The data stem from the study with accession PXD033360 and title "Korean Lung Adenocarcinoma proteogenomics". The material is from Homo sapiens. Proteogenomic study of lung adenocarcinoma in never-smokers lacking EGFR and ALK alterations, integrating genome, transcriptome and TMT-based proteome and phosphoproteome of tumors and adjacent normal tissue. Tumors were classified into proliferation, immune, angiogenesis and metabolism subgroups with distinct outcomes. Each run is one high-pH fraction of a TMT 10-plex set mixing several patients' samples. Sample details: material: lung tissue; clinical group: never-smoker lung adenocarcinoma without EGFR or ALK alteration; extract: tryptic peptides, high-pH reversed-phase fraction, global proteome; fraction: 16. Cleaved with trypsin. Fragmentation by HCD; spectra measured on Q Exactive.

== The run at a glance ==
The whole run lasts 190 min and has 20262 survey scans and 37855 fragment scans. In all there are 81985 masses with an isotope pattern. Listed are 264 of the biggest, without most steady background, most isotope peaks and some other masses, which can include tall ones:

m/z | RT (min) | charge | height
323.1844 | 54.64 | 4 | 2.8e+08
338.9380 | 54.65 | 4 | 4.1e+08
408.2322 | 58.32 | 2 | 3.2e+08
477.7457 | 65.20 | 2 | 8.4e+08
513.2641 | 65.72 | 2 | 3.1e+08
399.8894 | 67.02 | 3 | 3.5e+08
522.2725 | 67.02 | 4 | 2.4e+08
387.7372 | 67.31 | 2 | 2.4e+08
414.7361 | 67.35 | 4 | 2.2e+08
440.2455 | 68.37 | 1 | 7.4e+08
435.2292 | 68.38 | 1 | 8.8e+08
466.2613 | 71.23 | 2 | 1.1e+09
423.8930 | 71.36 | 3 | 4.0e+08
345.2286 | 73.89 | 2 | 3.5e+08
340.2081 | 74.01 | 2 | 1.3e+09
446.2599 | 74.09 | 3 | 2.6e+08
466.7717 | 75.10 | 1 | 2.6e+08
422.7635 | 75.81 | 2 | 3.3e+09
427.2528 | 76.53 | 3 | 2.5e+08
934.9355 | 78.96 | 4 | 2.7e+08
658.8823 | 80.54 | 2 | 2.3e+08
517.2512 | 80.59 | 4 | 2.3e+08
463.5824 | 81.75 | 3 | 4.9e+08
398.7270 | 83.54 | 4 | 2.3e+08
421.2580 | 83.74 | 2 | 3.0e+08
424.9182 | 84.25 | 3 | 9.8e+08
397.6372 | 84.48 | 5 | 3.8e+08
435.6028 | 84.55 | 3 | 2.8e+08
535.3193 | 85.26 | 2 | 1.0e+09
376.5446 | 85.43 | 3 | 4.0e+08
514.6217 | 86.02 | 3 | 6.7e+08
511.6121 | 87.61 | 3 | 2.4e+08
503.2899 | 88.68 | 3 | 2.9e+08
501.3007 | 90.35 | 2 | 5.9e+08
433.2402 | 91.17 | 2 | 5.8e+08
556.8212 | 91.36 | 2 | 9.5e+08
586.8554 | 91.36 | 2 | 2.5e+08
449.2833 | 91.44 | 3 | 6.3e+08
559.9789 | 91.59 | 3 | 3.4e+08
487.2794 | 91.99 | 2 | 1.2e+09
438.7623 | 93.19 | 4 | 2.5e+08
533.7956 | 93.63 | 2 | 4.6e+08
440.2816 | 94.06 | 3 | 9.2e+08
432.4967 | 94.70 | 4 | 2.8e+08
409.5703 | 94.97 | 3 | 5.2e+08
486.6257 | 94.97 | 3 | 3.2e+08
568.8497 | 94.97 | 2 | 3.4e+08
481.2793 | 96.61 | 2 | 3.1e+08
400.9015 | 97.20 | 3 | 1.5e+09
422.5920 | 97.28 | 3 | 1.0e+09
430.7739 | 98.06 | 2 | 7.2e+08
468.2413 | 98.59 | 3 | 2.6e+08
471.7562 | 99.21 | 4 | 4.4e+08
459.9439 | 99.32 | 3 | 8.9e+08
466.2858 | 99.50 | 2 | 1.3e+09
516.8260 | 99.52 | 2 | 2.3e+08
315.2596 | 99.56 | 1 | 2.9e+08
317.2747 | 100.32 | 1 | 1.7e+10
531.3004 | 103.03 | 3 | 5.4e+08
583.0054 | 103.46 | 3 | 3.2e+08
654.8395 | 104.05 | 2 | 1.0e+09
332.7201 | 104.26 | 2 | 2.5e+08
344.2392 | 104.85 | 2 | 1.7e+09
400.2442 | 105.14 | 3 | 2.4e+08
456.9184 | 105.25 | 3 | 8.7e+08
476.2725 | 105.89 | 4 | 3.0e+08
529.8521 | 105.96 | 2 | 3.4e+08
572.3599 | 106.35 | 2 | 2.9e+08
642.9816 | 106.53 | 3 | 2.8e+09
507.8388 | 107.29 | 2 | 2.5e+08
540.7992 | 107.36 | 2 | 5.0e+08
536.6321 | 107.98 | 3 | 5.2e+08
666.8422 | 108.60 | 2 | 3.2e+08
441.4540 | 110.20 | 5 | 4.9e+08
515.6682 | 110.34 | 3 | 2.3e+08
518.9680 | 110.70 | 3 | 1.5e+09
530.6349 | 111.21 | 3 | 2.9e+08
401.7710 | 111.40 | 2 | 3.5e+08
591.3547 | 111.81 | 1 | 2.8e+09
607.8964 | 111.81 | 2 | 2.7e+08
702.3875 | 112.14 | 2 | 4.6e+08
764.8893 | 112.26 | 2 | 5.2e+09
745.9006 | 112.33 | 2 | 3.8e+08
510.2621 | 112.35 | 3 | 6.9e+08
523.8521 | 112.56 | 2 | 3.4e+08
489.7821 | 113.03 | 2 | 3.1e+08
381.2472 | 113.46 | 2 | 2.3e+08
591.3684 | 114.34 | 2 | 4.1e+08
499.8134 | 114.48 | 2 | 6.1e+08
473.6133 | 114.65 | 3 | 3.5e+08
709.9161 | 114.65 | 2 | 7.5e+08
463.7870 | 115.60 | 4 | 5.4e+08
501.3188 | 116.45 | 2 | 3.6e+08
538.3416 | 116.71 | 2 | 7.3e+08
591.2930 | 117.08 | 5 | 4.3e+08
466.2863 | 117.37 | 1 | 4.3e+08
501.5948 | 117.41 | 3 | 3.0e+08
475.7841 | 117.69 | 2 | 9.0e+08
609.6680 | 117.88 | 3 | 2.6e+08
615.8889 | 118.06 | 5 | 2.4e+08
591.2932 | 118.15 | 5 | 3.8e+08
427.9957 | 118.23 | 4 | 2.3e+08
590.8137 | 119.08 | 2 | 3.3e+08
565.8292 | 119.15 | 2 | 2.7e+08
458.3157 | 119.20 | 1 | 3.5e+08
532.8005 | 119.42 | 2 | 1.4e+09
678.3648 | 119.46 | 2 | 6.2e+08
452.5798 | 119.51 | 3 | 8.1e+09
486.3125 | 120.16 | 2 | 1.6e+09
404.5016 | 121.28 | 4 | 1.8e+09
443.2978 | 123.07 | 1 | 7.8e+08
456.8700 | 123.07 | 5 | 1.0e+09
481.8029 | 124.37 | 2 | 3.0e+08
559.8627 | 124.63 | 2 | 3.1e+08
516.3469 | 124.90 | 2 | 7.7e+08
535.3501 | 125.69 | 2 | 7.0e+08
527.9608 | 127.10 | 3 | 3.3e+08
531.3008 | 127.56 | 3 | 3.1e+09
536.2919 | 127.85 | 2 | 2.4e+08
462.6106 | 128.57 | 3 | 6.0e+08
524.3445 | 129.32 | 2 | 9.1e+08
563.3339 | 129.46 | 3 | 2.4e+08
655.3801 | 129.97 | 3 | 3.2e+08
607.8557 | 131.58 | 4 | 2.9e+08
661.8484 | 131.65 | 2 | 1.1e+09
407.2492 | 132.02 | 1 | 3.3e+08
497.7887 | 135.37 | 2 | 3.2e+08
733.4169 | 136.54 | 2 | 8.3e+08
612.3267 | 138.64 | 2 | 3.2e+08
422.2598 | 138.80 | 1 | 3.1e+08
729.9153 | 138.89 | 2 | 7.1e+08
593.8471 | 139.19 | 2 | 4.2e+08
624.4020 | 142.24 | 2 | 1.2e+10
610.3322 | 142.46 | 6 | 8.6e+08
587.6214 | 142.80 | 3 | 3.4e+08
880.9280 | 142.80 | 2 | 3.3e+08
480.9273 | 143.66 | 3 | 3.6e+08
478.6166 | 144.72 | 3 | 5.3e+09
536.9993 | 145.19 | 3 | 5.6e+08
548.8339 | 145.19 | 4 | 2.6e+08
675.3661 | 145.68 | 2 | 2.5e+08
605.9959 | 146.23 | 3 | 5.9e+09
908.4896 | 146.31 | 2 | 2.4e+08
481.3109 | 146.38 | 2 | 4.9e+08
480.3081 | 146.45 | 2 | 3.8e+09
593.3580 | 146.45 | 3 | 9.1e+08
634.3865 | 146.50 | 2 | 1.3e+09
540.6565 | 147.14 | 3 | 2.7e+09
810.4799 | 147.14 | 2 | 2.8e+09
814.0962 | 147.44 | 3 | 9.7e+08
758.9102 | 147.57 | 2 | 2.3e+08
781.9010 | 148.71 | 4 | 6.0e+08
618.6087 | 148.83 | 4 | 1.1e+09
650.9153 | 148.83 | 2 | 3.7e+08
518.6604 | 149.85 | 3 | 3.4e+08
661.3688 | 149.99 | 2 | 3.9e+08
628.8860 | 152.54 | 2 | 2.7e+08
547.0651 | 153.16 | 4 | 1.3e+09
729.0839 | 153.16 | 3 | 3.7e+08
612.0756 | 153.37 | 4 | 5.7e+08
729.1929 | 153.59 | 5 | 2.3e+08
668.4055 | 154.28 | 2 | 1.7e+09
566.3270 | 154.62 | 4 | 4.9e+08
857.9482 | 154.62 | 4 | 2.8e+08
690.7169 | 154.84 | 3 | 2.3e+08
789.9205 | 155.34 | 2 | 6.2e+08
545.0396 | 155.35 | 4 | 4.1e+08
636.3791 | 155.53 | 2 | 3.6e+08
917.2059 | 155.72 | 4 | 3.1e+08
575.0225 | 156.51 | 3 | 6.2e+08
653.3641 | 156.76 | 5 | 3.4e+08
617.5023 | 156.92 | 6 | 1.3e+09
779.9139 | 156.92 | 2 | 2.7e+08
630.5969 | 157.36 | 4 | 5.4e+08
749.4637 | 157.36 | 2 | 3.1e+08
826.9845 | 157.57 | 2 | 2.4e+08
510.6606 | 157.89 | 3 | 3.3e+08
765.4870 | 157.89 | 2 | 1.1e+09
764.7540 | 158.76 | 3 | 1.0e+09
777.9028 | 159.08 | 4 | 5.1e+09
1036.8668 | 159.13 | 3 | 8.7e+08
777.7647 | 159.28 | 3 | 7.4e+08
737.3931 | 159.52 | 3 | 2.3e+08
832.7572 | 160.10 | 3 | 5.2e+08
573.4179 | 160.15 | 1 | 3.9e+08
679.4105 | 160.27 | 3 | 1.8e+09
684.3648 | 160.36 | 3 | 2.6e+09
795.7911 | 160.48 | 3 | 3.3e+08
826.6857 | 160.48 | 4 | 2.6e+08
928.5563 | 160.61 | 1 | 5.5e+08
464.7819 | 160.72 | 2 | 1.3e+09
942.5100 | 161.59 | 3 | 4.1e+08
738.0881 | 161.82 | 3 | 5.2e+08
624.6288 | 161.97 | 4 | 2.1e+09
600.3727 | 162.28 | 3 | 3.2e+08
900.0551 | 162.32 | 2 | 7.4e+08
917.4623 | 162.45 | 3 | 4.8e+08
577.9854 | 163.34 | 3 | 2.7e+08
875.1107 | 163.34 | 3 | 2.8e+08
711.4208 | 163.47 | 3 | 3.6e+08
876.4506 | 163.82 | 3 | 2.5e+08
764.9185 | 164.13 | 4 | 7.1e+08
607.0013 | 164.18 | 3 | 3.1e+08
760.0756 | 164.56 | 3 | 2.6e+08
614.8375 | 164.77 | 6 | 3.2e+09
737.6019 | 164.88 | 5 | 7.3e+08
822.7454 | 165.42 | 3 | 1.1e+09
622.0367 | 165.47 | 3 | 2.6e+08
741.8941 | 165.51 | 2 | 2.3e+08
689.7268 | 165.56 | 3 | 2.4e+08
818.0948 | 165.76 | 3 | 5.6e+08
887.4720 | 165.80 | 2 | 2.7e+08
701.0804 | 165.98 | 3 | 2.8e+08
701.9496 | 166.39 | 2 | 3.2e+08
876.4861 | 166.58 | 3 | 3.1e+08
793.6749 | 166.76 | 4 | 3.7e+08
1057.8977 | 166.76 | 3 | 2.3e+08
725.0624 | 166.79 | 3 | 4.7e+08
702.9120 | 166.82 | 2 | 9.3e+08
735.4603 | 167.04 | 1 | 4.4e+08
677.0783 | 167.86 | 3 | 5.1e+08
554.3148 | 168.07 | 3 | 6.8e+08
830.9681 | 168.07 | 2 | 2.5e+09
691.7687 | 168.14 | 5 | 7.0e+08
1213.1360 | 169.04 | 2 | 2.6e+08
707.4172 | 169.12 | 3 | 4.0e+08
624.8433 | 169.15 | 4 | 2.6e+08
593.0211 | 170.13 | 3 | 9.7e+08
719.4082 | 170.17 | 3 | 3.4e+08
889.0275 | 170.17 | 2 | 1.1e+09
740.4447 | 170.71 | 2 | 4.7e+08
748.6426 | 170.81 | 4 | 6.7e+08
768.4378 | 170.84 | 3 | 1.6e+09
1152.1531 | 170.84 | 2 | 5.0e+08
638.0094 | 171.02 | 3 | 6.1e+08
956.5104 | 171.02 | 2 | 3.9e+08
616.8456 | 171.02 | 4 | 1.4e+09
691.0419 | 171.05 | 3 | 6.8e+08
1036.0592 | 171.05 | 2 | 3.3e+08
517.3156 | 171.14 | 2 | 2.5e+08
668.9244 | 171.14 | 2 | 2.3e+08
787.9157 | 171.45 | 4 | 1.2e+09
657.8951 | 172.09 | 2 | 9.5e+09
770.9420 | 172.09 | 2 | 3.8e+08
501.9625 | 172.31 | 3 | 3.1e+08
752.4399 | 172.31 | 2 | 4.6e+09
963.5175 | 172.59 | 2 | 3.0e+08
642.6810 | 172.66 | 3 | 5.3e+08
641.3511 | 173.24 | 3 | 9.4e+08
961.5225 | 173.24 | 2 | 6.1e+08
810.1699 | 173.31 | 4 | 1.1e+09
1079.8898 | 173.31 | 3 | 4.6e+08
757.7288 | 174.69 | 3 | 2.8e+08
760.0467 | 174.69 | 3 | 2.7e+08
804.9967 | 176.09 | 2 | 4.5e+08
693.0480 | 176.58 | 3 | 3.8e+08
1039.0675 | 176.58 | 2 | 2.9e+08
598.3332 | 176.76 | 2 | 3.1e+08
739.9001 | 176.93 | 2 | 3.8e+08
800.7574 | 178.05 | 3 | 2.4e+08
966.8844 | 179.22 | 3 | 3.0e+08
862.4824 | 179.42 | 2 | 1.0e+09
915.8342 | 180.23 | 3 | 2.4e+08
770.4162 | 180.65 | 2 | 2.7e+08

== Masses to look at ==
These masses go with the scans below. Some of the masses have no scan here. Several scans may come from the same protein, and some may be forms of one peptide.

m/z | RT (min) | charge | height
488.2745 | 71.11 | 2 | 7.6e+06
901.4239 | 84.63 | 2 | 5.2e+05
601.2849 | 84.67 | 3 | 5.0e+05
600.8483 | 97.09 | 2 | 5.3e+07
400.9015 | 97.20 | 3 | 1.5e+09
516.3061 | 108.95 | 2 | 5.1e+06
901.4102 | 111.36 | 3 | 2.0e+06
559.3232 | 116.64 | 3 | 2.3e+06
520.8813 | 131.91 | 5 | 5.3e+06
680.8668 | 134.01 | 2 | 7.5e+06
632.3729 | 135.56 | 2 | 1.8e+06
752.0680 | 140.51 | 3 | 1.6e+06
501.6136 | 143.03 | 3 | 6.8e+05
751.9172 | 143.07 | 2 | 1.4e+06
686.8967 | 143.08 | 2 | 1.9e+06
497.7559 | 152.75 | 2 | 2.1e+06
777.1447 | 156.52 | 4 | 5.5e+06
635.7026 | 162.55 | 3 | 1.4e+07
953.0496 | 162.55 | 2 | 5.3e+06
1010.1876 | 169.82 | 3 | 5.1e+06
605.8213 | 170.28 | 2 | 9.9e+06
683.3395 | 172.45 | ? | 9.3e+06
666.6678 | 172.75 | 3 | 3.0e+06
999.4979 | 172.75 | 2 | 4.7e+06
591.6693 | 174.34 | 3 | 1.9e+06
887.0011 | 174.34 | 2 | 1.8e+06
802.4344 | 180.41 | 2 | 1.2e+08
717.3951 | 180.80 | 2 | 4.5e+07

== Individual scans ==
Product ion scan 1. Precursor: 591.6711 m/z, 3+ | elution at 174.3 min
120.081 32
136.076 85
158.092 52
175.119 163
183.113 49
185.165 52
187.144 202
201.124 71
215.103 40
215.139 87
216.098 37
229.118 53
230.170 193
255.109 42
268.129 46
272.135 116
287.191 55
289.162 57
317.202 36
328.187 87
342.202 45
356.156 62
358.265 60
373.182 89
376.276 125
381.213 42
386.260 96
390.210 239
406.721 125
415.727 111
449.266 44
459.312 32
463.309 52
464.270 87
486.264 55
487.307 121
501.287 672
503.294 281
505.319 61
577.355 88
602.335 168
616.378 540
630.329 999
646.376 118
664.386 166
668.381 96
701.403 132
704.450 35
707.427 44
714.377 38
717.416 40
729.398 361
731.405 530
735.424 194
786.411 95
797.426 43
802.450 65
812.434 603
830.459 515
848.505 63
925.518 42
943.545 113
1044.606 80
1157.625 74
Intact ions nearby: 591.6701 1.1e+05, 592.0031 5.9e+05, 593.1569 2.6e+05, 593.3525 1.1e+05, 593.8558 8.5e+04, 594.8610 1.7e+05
Best candidate: (+229.16)-GVDEVTIVN(+0.98)ILTNR [very high]
Identified fragments: y1-NH3 158.092, y1 175.119, internal-VT-H2O 183.113, internal-TI-CO 187.144, internal-VT 201.124, internal-VD 215.103, internal-TI 215.139, internal-TN 216.098, internal-EV 229.118, tag ion 230.170, y2-NH3 272.135, b1 287.191, y2 289.162, internal-IVN(+0.98) 328.187, internal-N(+0.98)IL 342.202, a2 358.265, y3-NH3 373.182, b2 386.260, y3 390.210, y4-NH3 486.264, b3 501.287, y4 503.294, a4 602.335, y5 616.378, b4 630.329, a5 701.403, y6-NH3 714.377, b5 729.398, y6 731.405, b6-H2O 812.434, b7-H2O 925.518, y9 1044.606, b9 1157.625

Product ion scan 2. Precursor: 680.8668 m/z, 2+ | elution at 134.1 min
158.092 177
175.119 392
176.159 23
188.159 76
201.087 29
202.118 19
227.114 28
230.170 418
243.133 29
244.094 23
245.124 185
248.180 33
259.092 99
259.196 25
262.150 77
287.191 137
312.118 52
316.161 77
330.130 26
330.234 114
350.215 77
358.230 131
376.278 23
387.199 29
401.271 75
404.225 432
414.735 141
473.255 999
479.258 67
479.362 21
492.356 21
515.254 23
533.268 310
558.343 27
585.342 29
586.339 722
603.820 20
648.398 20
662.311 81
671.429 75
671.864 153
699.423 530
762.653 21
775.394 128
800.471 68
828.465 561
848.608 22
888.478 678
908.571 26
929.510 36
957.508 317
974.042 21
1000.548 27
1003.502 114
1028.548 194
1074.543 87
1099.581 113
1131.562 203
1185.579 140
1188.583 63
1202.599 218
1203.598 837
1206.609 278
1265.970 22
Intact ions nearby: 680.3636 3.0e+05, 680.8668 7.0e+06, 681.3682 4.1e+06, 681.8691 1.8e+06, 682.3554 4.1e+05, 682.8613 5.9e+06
Best candidate: (+229.16)-GADLIEEAASR [very high]
Identified fragments: y1-NH3 158.092, y1 175.119, internal-EA 201.087, tag ion 230.170, internal-IE 243.133, y2-NH3 245.124, internal-EE 259.092, a1 259.196, y2 262.150, b1 287.191, internal-EEA-H2O 312.118, y3-NH3 316.161, internal-EEA 330.130, a2 330.234, b2 358.230, y4-NH3 387.199, y4 404.225, b3 473.255, y5-H2O 515.254, y5 533.268, a4 558.343, b4 586.339, y6 662.311, a5 671.429, p-H2O^2 671.864, b5 699.423, y7 775.394, a6 800.471, b6 828.465, y8 888.478, a7 929.510, b7 957.508, a8 1000.548, y9 1003.502, b8 1028.548, y10 1074.543, b9 1099.581

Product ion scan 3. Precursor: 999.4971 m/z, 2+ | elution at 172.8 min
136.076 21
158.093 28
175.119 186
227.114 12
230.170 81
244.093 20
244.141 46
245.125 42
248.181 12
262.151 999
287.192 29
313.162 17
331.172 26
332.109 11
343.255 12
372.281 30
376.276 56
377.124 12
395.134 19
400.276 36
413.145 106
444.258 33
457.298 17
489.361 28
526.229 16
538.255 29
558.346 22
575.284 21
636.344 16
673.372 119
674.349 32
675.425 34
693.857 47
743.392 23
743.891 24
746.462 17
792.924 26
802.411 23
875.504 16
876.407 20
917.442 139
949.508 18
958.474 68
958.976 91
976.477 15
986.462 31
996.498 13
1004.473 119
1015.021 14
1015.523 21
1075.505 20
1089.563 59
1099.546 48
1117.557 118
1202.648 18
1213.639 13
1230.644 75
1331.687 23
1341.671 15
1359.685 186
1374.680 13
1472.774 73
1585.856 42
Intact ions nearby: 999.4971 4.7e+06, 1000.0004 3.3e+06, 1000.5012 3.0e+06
Best candidate: (+229.16)-GLGTDEDSLIEIIC(+47.98)SR [high]
Identified fragments: y1-NH3 158.093, y1 175.119, tag ion 230.170, y2-H2O 244.141, y2-NH3 245.125, y2 262.151, b1 287.192, internal-EDS 332.109, a2 372.281, y3-H2O 395.134, b2 400.276, y3 413.145, b3 457.298, y4 526.229, b4 558.346, b5 673.372, b6 802.411, b7 917.442, a8 976.477, b8-H2O 986.462, b8 1004.473, a9 1089.563, b9-H2O 1099.546, b9 1117.557, a10 1202.648, b10 1230.644, a11 1331.687, b11-H2O 1341.671, b11 1359.685, b12 1472.774, b13 1585.856

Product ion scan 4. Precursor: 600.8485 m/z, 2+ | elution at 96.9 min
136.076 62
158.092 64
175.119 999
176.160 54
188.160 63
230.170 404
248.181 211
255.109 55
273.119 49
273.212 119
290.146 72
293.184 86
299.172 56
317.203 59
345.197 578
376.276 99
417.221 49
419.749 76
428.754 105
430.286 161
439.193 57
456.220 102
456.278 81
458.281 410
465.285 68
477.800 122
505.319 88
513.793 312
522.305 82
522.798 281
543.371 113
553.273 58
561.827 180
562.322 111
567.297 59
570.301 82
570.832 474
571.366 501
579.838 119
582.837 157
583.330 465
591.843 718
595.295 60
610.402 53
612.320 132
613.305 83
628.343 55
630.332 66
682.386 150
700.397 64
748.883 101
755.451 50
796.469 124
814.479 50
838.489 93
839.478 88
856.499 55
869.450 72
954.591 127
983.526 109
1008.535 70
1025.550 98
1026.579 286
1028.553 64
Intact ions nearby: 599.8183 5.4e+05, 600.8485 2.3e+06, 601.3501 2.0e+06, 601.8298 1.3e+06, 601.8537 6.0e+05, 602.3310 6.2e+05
Best candidate: (+229.16)-DLLPSRDR [high]
Identified fragments: y1-NH3 158.092, y1 175.119, tag ion 230.170, y2-NH3 273.119, y2 290.146, a1 317.203, b1 345.197, y7-H2O^2 419.749, y7^2 428.754, a2 430.286, internal-PSRD 456.220, b6^2 456.278, b2 458.281, b7^2 513.793, a3 543.371, b3 571.366, p-H2O^2 591.843, y5-H2O 612.320, y5-NH3 613.305, y5 630.332, b5 755.451, y7-H2O 838.489, y7-NH3 839.478, y7 856.499, b7 1026.579

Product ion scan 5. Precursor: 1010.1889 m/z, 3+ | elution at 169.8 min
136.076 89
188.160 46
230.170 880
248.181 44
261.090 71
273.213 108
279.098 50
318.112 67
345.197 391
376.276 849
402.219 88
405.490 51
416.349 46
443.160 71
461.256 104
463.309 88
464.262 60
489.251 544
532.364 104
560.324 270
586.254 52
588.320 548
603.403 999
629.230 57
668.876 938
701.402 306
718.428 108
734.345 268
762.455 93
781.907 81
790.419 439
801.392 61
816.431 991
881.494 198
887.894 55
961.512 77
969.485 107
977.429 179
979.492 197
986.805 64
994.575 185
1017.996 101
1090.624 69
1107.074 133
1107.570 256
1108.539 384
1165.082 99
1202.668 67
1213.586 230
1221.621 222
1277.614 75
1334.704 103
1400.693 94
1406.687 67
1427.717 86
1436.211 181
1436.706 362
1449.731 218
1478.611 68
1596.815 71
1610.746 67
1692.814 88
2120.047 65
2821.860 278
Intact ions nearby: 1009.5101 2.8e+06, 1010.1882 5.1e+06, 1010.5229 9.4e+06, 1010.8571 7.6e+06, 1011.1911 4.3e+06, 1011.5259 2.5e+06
Best candidate: (+229.16)-DGSVIDYELIDQDARDLYDAGVK(+229.16) [very high]
Identified fragments: Y immonium 136.076, tag ion 230.170, internal-DY 279.098, b1 345.197, y1 376.276, b2 402.219, a3 461.256, b3 489.251, y3 532.364, a4 560.324, b4 588.320, y4 603.403, y10^2 668.876, b5 701.402, y5 718.428, y12-NH3^2 781.907, y12^2 790.419, b6 816.431, y6 881.494, b7 979.492, y7 994.575, b16^2 1017.996, y17^2 1107.074, y17^2 isotope 1107.570, b8 1108.539, b19^2 1213.586, b9 1221.621, b21^2 1277.614, b10 1334.704, b11 1449.731, b13 1692.814

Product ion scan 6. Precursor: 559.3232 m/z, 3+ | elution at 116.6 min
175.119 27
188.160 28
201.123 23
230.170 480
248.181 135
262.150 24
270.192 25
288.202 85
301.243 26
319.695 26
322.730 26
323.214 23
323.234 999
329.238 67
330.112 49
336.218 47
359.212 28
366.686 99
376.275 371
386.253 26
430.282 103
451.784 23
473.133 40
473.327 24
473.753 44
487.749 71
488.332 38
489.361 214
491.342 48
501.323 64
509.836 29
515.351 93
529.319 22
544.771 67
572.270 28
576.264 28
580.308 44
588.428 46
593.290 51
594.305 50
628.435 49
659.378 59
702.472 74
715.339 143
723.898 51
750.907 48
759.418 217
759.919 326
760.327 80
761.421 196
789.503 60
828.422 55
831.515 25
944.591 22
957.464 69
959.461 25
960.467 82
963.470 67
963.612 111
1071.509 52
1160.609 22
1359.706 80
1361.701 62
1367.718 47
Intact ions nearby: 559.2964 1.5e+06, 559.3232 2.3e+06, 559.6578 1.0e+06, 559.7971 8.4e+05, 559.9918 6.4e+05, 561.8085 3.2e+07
Best candidate: (+229.16)-EGC(+57.02)RIENVLK(+229.16) [very high]
Identified fragments: tag ion 230.170, b1 359.212, b4^2 366.686, y1 376.275, b6^2 487.749, y2 489.361, b7^2 544.771, b3 576.264, y3 588.428, b8^2 594.305, y9^2 659.378, y4 702.472, b4-NH3 715.339, b5-NH3 828.422, y5 831.515, y6 944.591, b6-NH3 957.464, b7-NH3 1071.509

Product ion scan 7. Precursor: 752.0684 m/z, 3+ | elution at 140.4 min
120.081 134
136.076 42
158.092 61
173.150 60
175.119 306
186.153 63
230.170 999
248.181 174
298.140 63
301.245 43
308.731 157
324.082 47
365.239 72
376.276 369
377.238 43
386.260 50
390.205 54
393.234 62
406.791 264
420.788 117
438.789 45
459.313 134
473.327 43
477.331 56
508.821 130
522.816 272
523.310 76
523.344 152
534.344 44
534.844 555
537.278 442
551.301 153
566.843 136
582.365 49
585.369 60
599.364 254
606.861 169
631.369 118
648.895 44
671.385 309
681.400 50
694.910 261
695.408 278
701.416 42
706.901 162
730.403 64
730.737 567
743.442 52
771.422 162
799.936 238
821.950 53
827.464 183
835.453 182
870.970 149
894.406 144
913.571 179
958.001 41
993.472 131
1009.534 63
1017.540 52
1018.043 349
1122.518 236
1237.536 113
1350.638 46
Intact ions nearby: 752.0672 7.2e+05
Best candidate: (+229.16)-M(+15.99)K(+229.16)GLIDEVNQDFTNR [very high]
Identified fragments: F immonium 120.081, y1-NH3 158.092, y1 175.119, tag ion 230.170, y3 390.205, y4 537.278, b6^2 566.843, b7^2 631.369, p-CH4SO^3 730.737, y7 894.406, y8 993.472, y9 1122.518, y10 1237.536, y11 1350.638

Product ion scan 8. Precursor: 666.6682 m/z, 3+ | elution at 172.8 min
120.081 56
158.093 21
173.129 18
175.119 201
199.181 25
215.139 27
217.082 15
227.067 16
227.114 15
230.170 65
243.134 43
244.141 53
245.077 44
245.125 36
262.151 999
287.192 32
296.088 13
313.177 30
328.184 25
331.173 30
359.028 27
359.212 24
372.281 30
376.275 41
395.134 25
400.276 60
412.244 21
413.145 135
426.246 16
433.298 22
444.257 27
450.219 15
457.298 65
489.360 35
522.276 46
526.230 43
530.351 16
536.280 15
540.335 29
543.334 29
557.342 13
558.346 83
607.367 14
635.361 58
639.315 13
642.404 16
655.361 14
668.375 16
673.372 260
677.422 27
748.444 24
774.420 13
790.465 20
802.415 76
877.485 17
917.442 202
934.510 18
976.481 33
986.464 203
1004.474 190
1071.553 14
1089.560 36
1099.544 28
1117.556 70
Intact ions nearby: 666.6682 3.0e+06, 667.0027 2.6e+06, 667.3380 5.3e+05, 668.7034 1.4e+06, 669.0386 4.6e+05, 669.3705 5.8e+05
The same neutral mass as scan 3, at another charge and at about the same time. The peaks in common include scan 3's b6, b7, b8, b9, y1, y2, y3 and y4.
Best candidate: (+229.16)-GLGTDEDSLIEIIC(+47.98)SR [high]
Identified fragments: y1-NH3 158.093, y1 175.119, internal-IE-CO 215.139, internal-TD 217.082, internal-DE-H2O 227.067, tag ion 230.170, internal-IE 243.134, y2-H2O 244.141, internal-DE 245.077, y2-NH3 245.125, y2 262.151, b1 287.192, a2 372.281, y3-H2O 395.134, b2 400.276, y3 413.145, b3 457.298, y4 526.230, a4 530.351, b4-H2O 540.335, b4 558.346, y5 639.315, b5-H2O 655.361, b5 673.372, a6 774.420, b6 802.415, b7 917.442, a8 976.481, b8-H2O 986.464, b8 1004.474, a9 1089.560, b9-H2O 1099.544, b9 1117.556

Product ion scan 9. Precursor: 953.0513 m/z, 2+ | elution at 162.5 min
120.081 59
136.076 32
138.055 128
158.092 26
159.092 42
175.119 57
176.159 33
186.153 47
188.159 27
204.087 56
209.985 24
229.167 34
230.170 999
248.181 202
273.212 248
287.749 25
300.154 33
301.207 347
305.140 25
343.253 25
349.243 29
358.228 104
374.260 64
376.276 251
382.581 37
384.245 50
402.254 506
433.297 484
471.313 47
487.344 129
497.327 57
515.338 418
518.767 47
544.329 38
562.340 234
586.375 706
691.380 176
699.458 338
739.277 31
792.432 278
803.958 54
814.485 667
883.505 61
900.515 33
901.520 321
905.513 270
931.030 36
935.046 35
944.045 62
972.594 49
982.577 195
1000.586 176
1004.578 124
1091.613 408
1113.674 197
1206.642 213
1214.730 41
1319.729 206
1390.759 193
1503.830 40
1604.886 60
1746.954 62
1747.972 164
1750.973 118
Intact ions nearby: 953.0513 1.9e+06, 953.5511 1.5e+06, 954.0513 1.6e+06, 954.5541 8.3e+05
Best candidate: (+229.16)-ATLALDSVLTEEGK(+229.16) [very high]
Identified fragments: tag ion 230.170, a1 273.212, internal-ALD 300.154, b1 301.207, a2 374.260, y1 376.276, b2-H2O 384.245, b2 402.254, y2 433.297, a3 487.344, b3-H2O 497.327, b3 515.338, y3-H2O 544.329, y3 562.340, b4 586.375, y4 691.380, b5 699.458, y5 792.432, b6 814.485, b7-H2O 883.505, b7 901.520, y6 905.513, p-H2O^2 944.045, a8 972.594, b8-H2O 982.577, b8 1000.586, y7 1004.578, y8 1091.613, b9 1113.674, y9 1206.642, y10 1319.729, y11 1390.759, y13 1604.886

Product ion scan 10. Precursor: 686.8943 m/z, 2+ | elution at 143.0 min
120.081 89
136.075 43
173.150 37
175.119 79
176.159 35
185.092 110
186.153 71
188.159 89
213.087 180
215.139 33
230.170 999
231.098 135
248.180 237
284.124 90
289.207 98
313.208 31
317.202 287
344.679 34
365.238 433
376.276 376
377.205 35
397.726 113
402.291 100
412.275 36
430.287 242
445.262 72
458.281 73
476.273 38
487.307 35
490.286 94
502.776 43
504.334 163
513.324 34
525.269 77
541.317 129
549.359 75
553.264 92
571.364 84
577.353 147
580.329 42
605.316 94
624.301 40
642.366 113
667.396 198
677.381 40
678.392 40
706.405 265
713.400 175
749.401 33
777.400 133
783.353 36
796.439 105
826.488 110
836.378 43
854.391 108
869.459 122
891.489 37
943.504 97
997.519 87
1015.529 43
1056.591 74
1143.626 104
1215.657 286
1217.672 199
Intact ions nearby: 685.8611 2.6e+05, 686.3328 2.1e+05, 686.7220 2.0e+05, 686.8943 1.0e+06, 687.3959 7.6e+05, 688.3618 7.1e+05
Best candidate: (+229.16)-SLFEYQK(+229.16) [very high]
Identified fragments: F immonium 120.081, Y immonium 136.075, tag ion 230.170, a1 289.207, b1 317.202, y1 376.276, a2 402.291, b2-H2O 412.275, b2 430.287, y2-NH3 487.307, y2 504.334, a3 549.359, internal-LFEY 553.264, b3 577.353, y3 667.396, y4 796.439, b5 869.459, y5 943.504, b6 997.519, y6 1056.591

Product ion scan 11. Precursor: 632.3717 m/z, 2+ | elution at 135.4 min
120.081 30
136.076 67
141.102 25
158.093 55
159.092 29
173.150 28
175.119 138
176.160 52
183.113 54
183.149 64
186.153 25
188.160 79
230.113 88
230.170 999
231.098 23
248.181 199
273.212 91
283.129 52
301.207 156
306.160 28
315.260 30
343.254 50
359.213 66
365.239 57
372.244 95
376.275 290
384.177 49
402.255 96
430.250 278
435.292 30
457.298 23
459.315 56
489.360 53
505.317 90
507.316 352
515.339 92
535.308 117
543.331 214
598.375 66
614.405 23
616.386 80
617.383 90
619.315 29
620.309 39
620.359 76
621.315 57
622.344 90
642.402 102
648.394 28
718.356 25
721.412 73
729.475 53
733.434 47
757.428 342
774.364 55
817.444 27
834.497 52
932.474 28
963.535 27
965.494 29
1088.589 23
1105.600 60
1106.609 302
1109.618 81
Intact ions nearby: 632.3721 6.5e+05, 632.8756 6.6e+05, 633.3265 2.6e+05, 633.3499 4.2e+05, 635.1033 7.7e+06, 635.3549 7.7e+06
Best candidate: (+229.16)-AQ(+0.98)LVDMK(+229.16) [very high]
Identified fragments: tag ion 230.170, a1 273.212, b1 301.207, y1 376.275, a2 402.255, b2 430.250, y2 507.316, a3 515.339, b3 543.331, a4 614.405, y3 622.344, b4 642.402, y4 721.412, b5 757.428, y5 834.497, y6 963.535

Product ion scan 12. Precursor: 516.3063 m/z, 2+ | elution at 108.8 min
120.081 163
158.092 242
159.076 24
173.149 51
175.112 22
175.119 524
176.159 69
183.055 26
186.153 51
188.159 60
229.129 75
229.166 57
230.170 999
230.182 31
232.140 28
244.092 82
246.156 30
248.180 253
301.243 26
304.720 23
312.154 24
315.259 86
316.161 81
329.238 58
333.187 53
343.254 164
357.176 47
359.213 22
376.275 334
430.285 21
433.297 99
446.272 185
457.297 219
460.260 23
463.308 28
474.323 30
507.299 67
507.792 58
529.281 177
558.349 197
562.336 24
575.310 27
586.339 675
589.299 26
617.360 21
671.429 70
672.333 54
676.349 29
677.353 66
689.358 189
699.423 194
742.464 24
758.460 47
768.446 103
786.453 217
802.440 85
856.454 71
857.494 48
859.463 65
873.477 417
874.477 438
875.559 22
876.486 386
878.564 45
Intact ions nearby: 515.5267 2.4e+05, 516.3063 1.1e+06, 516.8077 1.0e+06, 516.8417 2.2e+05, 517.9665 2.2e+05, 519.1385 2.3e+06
Best candidate: (+229.16)-LNELSAR [high]; (+229.16)-LNEISAR [very low]
Identified fragments under the best match: y1-NH3 158.092, internal-SA 159.076, y1 175.119, y2-NH3 229.129, tag ion 230.170, internal-NE 244.092, y2 246.156, a1 315.259, y3-NH3 316.161, y3 333.187, b1 343.254, internal-NEL 357.176, y4 446.272, b2 457.297, p-H2O^2 507.299, p-NH3^2 507.792, a3 558.349, y5 575.310, b3 586.339, a4 671.429, y6-NH3 672.333, y6 689.358, b4 699.423, a5 758.460, b5-H2O 768.446, b5 786.453, b6 857.494

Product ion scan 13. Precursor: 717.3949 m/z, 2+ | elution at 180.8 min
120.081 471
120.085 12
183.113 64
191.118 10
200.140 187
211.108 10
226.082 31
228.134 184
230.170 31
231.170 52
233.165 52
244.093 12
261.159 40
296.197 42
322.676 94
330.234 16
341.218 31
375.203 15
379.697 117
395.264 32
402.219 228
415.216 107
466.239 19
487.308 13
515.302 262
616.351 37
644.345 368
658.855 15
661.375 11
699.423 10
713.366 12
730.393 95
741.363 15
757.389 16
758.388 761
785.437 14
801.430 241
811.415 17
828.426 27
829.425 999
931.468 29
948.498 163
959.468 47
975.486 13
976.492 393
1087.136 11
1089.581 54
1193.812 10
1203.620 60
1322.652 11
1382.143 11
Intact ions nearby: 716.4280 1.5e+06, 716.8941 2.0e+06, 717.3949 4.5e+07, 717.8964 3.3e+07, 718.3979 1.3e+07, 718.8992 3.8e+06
Best candidate: (+229.16)-GDLENAFLNLV [very high]
Identified fragments: F immonium 120.081, internal-LN-CO 200.140, internal-EN-H2O 226.082, internal-LN 228.134, tag ion 230.170, y2 231.170, internal-FL-CO 233.165, internal-EN 244.093, internal-FL 261.159, internal-LNL 341.218, internal-FLN 375.203, b2 402.219, a3 487.308, b3 515.302, a4 616.351, b4 644.345, a5 730.393, b5-NH3 741.363, b5 758.388, a6 801.430, b6-H2O 811.415, b6 829.425, a7 948.498, b7-NH3 959.468, b7 976.492, b8 1089.581, b9 1203.620

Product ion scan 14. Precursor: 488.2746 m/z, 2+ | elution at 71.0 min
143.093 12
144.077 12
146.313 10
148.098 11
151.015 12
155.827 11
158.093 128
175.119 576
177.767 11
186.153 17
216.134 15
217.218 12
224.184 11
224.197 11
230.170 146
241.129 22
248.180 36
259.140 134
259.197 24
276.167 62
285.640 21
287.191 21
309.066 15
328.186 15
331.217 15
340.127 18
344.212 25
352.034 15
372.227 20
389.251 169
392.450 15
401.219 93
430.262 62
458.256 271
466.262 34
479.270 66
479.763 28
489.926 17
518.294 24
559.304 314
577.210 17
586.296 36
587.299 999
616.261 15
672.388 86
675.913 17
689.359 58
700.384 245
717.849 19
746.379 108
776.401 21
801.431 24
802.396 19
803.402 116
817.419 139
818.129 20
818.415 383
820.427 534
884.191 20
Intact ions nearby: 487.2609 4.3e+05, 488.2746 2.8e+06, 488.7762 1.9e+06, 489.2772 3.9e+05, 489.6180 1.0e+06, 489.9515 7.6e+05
Best candidate: (+229.16)-GGNEITR [very high]
Identified fragments: y1-NH3 158.093, y1 175.119, tag ion 230.170, y2-NH3 259.140, a1 259.197, y2 276.167, b1 287.191, b2 344.212, y3-NH3 372.227, y3 389.251, a3 430.262, b3 458.256, p-H2O^2 479.270, p-NH3^2 479.763, y4 518.294, a4 559.304, b4 587.299, a5 672.388, y6 689.359, b5 700.384, b6 801.431

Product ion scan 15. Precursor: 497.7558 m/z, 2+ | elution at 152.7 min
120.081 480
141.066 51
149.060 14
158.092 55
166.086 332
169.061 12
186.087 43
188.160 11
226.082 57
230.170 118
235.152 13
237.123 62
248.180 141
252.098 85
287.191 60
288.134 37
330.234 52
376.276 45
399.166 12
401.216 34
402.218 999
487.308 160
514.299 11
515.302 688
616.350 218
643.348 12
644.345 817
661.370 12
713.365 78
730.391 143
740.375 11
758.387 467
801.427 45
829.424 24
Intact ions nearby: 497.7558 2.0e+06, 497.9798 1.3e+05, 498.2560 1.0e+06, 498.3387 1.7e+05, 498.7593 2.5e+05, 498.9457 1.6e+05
Compared with scan 13, the neutral mass is about 439.28 Da lighter. The peaks in common include that scan's b2, b3, b4, b5 and b6.
Best candidate: (+229.16)-GDLENAF [very high]
Identified fragments: F immonium 120.081, internal-NA-CO 158.092, y1 166.086, internal-NA 186.087, tag ion 230.170, y2 237.123, b1 287.191, b2 402.218, a3 487.308, b3 515.302, a4 616.350, b4 644.345, a5 730.391, b5-H2O 740.375, b5 758.387, a6 801.427, b6 829.424

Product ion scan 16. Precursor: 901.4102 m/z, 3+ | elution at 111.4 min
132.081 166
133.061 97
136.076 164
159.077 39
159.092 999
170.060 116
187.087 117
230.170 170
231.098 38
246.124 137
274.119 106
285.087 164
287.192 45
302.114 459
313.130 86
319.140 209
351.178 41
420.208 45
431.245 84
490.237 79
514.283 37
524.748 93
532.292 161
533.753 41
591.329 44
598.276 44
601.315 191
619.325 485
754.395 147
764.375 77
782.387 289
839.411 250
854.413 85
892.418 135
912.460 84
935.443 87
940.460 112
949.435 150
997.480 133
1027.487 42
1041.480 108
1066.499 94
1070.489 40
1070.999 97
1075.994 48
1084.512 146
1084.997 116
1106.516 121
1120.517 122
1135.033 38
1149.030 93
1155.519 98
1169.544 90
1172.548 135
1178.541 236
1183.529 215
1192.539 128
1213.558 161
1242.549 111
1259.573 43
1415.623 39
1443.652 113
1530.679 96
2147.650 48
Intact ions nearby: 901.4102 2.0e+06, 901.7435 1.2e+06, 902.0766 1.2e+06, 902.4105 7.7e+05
Best candidate: (+229.16)-GGSTSYGTGSETESPRNPSSAGSWN [very high]
Identified fragments: y1 133.061, Y immonium 136.076, internal-GT 159.077, W immonium 159.092, tag ion 230.170, internal-ET 231.098, internal-SW-CO 246.124, internal-SW 274.119, b1 287.192, y2-NH3 302.114, y2 319.140, b3 431.245, b4-H2O 514.283, b4 532.292, a5 591.329, b5-H2O 601.315, b5 619.325, a6 754.395, b6-H2O 764.375, b6 782.387, b7 839.411, b16^2 892.418, a8 912.460, b8 940.460, b17^2 949.435, b9 997.480, b19^2 1041.480, b10-H2O 1066.499, b20-H2O^2 1075.994, b10 1084.512, b20^2 1084.997, b21^2 1120.517, b22^2 1149.030, y11-NH3 1155.519, y11 1172.548, b23-H2O^2 1183.529, b23^2 1192.539, b11 1213.558, y12-NH3 1242.549, y12 1259.573, b13 1443.652, b14 1530.679

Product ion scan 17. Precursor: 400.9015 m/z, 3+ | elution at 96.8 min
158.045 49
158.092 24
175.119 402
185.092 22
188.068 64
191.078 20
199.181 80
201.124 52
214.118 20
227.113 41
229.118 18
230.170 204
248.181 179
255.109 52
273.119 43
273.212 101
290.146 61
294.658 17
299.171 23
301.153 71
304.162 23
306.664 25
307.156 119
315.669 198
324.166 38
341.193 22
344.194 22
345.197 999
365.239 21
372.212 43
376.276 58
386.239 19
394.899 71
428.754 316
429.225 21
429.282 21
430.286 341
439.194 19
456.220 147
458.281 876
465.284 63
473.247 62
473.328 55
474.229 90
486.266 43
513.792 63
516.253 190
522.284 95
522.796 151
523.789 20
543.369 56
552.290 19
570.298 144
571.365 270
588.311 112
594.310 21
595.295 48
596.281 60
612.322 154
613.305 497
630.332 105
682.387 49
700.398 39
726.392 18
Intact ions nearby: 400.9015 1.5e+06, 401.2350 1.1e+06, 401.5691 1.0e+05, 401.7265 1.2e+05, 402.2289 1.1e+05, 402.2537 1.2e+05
Same neutral mass as scan 4, at another charge and at about the same time. Recurring here: scan 4's b1, b2, b3, b7^2, y1, y2, y5 and y7^2.
Best candidate: (+229.16)-DLLPSRDR [very high]
Identified fragments: y1-NH3 158.092, y1 175.119, internal-PS 185.092, tag ion 230.170, y2-NH3 273.119, y2 290.146, y5-H2O^2 306.664, y5-NH3^2 307.156, y5^2 315.669, internal-PSR 341.193, b1 345.197, y6^2 372.212, p-H2O^3 394.899, y7^2 428.754, y3-NH3 429.225, a2 430.286, internal-PSRD 456.220, b2 458.281, b7^2 513.792, y4-NH3 516.253, a3 543.369, b3 571.365, y5-H2O 612.322, y5-NH3 613.305, y5 630.332, y6-NH3 726.392

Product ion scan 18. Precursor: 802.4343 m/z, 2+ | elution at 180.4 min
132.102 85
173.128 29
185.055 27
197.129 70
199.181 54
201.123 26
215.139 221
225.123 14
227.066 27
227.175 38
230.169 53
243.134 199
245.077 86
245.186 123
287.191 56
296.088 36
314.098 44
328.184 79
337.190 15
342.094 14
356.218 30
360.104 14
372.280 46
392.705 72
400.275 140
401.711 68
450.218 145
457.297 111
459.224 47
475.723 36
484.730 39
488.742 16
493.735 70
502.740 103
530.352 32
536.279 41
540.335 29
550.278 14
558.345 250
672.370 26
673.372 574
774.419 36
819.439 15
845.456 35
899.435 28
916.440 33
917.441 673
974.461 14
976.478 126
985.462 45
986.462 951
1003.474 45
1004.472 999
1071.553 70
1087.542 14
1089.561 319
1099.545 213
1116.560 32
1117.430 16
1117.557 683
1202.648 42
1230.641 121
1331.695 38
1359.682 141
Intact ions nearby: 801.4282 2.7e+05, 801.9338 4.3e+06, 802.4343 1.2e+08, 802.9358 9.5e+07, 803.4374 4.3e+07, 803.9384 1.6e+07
Against scan 3, this peptide measures about 394.13 Da lighter. Shared peaks include scan 3's b3, b4, b5, b7, b8, b9, b10 and b11. Shifted by that mass: that scan's y4 to 132.102 (y1 here).
Best candidate: (+229.16)-GLGTDEDSLIEII [very high]
Identified fragments: y1 132.102, internal-SL-CO 173.128, internal-SL 201.123, internal-IE-CO 215.139, internal-IE-H2O 225.123, internal-DE-H2O 227.066, y2-H2O 227.175, tag ion 230.169, internal-IE 243.134, internal-DE 245.077, y2 245.186, b1 287.191, internal-DED-H2O 342.094, y3-H2O 356.218, internal-DED 360.104, a2 372.280, b2 400.275, b3 457.297, a4 530.352, b4-H2O 540.335, b4 558.345, b5 673.372, b7-H2O 899.435, b7 917.441, a8 976.478, b8-H2O 986.462, b8 1004.472, a9 1089.561, b9-H2O 1099.545, b9 1117.557, a10 1202.648, b10 1230.641, a11 1331.695, b11 1359.682

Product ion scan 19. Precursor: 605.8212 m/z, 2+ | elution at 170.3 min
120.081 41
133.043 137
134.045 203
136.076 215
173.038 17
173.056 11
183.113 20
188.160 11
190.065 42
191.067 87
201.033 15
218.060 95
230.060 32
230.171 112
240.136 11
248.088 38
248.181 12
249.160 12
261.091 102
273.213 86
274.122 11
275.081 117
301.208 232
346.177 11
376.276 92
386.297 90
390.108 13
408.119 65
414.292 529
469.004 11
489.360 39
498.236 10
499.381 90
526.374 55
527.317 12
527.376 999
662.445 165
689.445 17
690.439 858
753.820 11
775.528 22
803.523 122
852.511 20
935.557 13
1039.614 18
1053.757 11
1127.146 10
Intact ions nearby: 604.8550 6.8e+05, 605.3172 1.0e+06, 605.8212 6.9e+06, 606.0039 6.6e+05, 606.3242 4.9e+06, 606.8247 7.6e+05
Best candidate: (+229.16)-ALLYLC(+57.02)GGD [very high]
Identified fragments: C(cam) immonium 133.043, y1 134.045, Y immonium 136.076, y2-H2O 173.056, internal-C(+57.02)G-CO 190.065, y2 191.067, internal-C(+57.02)G 218.060, tag ion 230.171, y3 248.088, a1 273.213, internal-LC(+57.02) 274.122, internal-C(+57.02)GG 275.081, b1 301.208, a2 386.297, y4-H2O 390.108, y4 408.119, b2 414.292, a3 499.381, b3 527.376, a4 662.445, b4 690.439, a5 775.528, b5 803.523

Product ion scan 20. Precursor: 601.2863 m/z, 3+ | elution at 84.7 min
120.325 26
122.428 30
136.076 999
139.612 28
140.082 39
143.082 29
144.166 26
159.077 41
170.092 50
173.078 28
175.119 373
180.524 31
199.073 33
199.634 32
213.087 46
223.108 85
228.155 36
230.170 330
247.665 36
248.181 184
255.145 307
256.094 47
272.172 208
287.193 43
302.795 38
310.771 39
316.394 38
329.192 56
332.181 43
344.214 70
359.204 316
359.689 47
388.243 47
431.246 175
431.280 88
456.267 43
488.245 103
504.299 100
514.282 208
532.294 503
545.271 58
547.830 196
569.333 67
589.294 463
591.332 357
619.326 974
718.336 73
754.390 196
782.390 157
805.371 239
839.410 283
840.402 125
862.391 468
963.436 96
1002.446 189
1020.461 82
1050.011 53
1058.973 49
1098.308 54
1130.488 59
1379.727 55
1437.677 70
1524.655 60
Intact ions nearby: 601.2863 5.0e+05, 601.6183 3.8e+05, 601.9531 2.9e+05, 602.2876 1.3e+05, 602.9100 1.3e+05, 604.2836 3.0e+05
Against scan 16, the neutral mass is about 900.37 Da lighter. Recurring here: scan 16's b1, b3, b4, b5, b6 and b7. Moved by the same mass: scan 16's y11 to 272.172 (y2 here), y12 to 359.204 (y3 here).
Best candidate: (+229.16)-GGSTSYGTGSETESPR [very high]
Identified fragments: Y immonium 136.076, internal-GT 159.077, y1 175.119, tag ion 230.170, y2-NH3 255.145, y2 272.172, b1 287.193, b2 344.214, y3 359.204, b3 431.246, y4 488.245, a4 504.299, b4-H2O 514.282, b4 532.294, y5 589.294, a5 591.332, b5 619.326, y6 718.336, a6 754.390, b6 782.390, y7 805.371, b7 839.410, y8 862.391, y9 963.436, y10-H2O 1002.446, y10 1020.461

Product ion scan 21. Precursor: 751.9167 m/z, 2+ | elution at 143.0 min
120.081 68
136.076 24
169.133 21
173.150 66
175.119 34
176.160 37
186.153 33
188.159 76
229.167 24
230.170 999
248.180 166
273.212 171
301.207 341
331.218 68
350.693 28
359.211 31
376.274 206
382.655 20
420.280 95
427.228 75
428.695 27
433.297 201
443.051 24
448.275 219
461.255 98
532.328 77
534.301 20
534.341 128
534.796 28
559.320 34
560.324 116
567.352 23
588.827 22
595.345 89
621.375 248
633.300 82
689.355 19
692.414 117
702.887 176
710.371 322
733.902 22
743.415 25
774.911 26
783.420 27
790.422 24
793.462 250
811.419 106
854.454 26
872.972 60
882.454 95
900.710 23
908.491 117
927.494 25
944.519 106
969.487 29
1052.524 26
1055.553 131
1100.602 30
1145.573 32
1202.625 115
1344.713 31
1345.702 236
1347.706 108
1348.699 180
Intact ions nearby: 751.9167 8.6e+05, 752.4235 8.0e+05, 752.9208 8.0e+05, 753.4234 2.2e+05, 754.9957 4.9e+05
Best candidate: (+229.16)-AFFDTASTGK(+229.16) [very high]
Identified fragments: F immonium 120.081, tag ion 230.170, a1 273.212, b1 301.207, y1 376.274, a2 420.280, y2 433.297, b2 448.275, y3 534.341, a3 567.352, b3 595.345, y4 621.375, y5 692.414, b4 710.371, a5 783.420, y6 793.462, b5 811.419, b6 882.454, y7 908.491, b7 969.487, b8-H2O 1052.524, y8 1055.553, y9 1202.625

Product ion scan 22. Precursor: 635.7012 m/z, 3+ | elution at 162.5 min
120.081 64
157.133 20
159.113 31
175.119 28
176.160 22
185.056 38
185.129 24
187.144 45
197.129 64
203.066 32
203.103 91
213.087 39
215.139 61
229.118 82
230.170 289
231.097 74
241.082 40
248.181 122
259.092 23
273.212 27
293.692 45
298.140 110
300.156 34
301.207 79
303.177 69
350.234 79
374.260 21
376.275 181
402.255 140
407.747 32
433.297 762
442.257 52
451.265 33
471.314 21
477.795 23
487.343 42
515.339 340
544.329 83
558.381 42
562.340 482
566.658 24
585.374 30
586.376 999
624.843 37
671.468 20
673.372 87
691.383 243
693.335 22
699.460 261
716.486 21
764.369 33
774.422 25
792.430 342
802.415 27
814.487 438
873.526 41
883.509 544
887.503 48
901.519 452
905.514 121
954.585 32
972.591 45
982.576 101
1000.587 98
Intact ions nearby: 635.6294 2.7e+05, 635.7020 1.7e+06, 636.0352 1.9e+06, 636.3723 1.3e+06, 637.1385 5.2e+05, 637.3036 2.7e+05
Same neutral mass as scan 9, in a different charge state and at about the same time. The peaks in common include scan 9's b7, b8, y1, y2, y3, y4, y5 and y6.
Best candidate: (+229.16)-ATLALDSVLTEEGK(+229.16) [very high]
Identified fragments: internal-LA-CO 157.133, internal-DS-H2O 185.056, internal-LA 185.129, internal-TL-CO 187.144, internal-TL-H2O 197.129, internal-DS 203.066, internal-TE-CO 203.103, internal-TE-H2O 213.087, internal-TL 215.139, internal-LD 229.118, tag ion 230.170, internal-TE 231.097, internal-EE-H2O 241.082, internal-EE 259.092, a1 273.212, internal-ALD 300.156, b1 301.207, a2 374.260, y1 376.275, b2 402.255, y2 433.297, a3 487.343, b3 515.339, y3-H2O 544.329, a4 558.381, y3 562.340, b4 586.376, a5 671.468, y4-H2O 673.372, y4 691.383, b5 699.460, y5-H2O 774.422, y5 792.430, b6 814.487, a7 873.526, b7-H2O 883.509, y6-H2O 887.503, b7 901.519, y6 905.514, a8 972.591, b8-H2O 982.576, b8 1000.587

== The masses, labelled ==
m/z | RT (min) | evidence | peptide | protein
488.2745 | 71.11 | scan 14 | (+229.16)-GGNEITR | FGA
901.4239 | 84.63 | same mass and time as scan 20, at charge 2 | (+229.16)-GGSTSYGTGSETESPR | FGA
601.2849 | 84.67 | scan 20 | (+229.16)-GGSTSYGTGSETESPR | FGA
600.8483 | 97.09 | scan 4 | (+229.16)-DLLPSRDR | FGA
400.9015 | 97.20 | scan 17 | (+229.16)-DLLPSRDR | FGA
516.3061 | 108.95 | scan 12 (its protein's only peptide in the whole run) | (+229.16)-LNELSAR | PTBP3 (or a close relative) (rests on one peptide)
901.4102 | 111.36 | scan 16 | (+229.16)-GGSTSYGTGSETESPRNPSSAGSWN | FGA
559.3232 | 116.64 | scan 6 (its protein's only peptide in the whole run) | (+229.16)-EGC(+57.02)RIENVLK(+229.16) | INPP4B (rests on one peptide)
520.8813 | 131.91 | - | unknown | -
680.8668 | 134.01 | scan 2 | (+229.16)-GADLIEEAASR | AKAP13
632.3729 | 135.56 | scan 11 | (+229.16)-AQ(+0.98)LVDMK(+229.16) | FGA
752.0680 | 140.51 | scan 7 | (+229.16)-M(+15.99)K(+229.16)GLIDEVNQDFTNR | FGA
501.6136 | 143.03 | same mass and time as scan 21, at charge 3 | (+229.16)-AFFDTASTGK(+229.16) | FGA
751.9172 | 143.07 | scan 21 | (+229.16)-AFFDTASTGK(+229.16) | FGA
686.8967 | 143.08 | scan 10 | (+229.16)-SLFEYQK(+229.16) | FGA
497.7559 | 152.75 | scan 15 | (+229.16)-GDLENAF | ANXA2 (or a close relative)
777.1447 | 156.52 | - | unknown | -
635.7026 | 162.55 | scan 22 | (+229.16)-ATLALDSVLTEEGK(+229.16) | AKAP13
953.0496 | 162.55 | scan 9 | (+229.16)-ATLALDSVLTEEGK(+229.16) | AKAP13
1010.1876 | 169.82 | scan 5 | (+229.16)-DGSVIDYELIDQDARDLYDAGVK(+229.16) | ANXA2
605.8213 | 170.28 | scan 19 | (+229.16)-ALLYLC(+57.02)GGD | ANXA2 (or a close relative)
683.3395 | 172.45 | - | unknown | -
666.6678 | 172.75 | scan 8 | (+229.16)-GLGTDEDSLIEIIC(+47.98)SR | ANXA2 (or a close relative)
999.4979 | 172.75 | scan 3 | (+229.16)-GLGTDEDSLIEIIC(+47.98)SR | ANXA2 (or a close relative)
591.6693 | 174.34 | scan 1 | (+229.16)-GVDEVTIVN(+0.98)ILTNR | ANXA2
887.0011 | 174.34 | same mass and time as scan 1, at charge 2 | (+229.16)-GVDEVTIVN(+0.98)ILTNR | ANXA2
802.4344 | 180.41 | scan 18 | (+229.16)-GLGTDEDSLIEII | ANXA2 (or a close relative)
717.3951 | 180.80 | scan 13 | (+229.16)-GDLENAFLNLV | ANXA2 (or a close relative)

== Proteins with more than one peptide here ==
- Scans 1, 3, 5, 8, 13, 15, 18 and 19: 7 peptides of Annexin A2 (ANXA2, P07355). These scans cover residues 50-63, 120-135, 182-204, 250-260 and 330-338 of its 339 residues. 5 of the peptides could also come from a close relative.
- Scans 2, 9 and 22: 2 peptides of A-kinase anchor protein 13 (AKAP13, Q12802). These scans cover residues 900-913 and 1244-1254 of its 2813 residues.
- Scans 4, 7, 10, 11, 14, 16, 17, 20 and 21: 8 peptides of Fibrinogen alpha chain (FGA, P02671). These scans cover residues 70-84, 91-97, 161-167, 211-218, 265-296 and 518-527 of its 866 residues.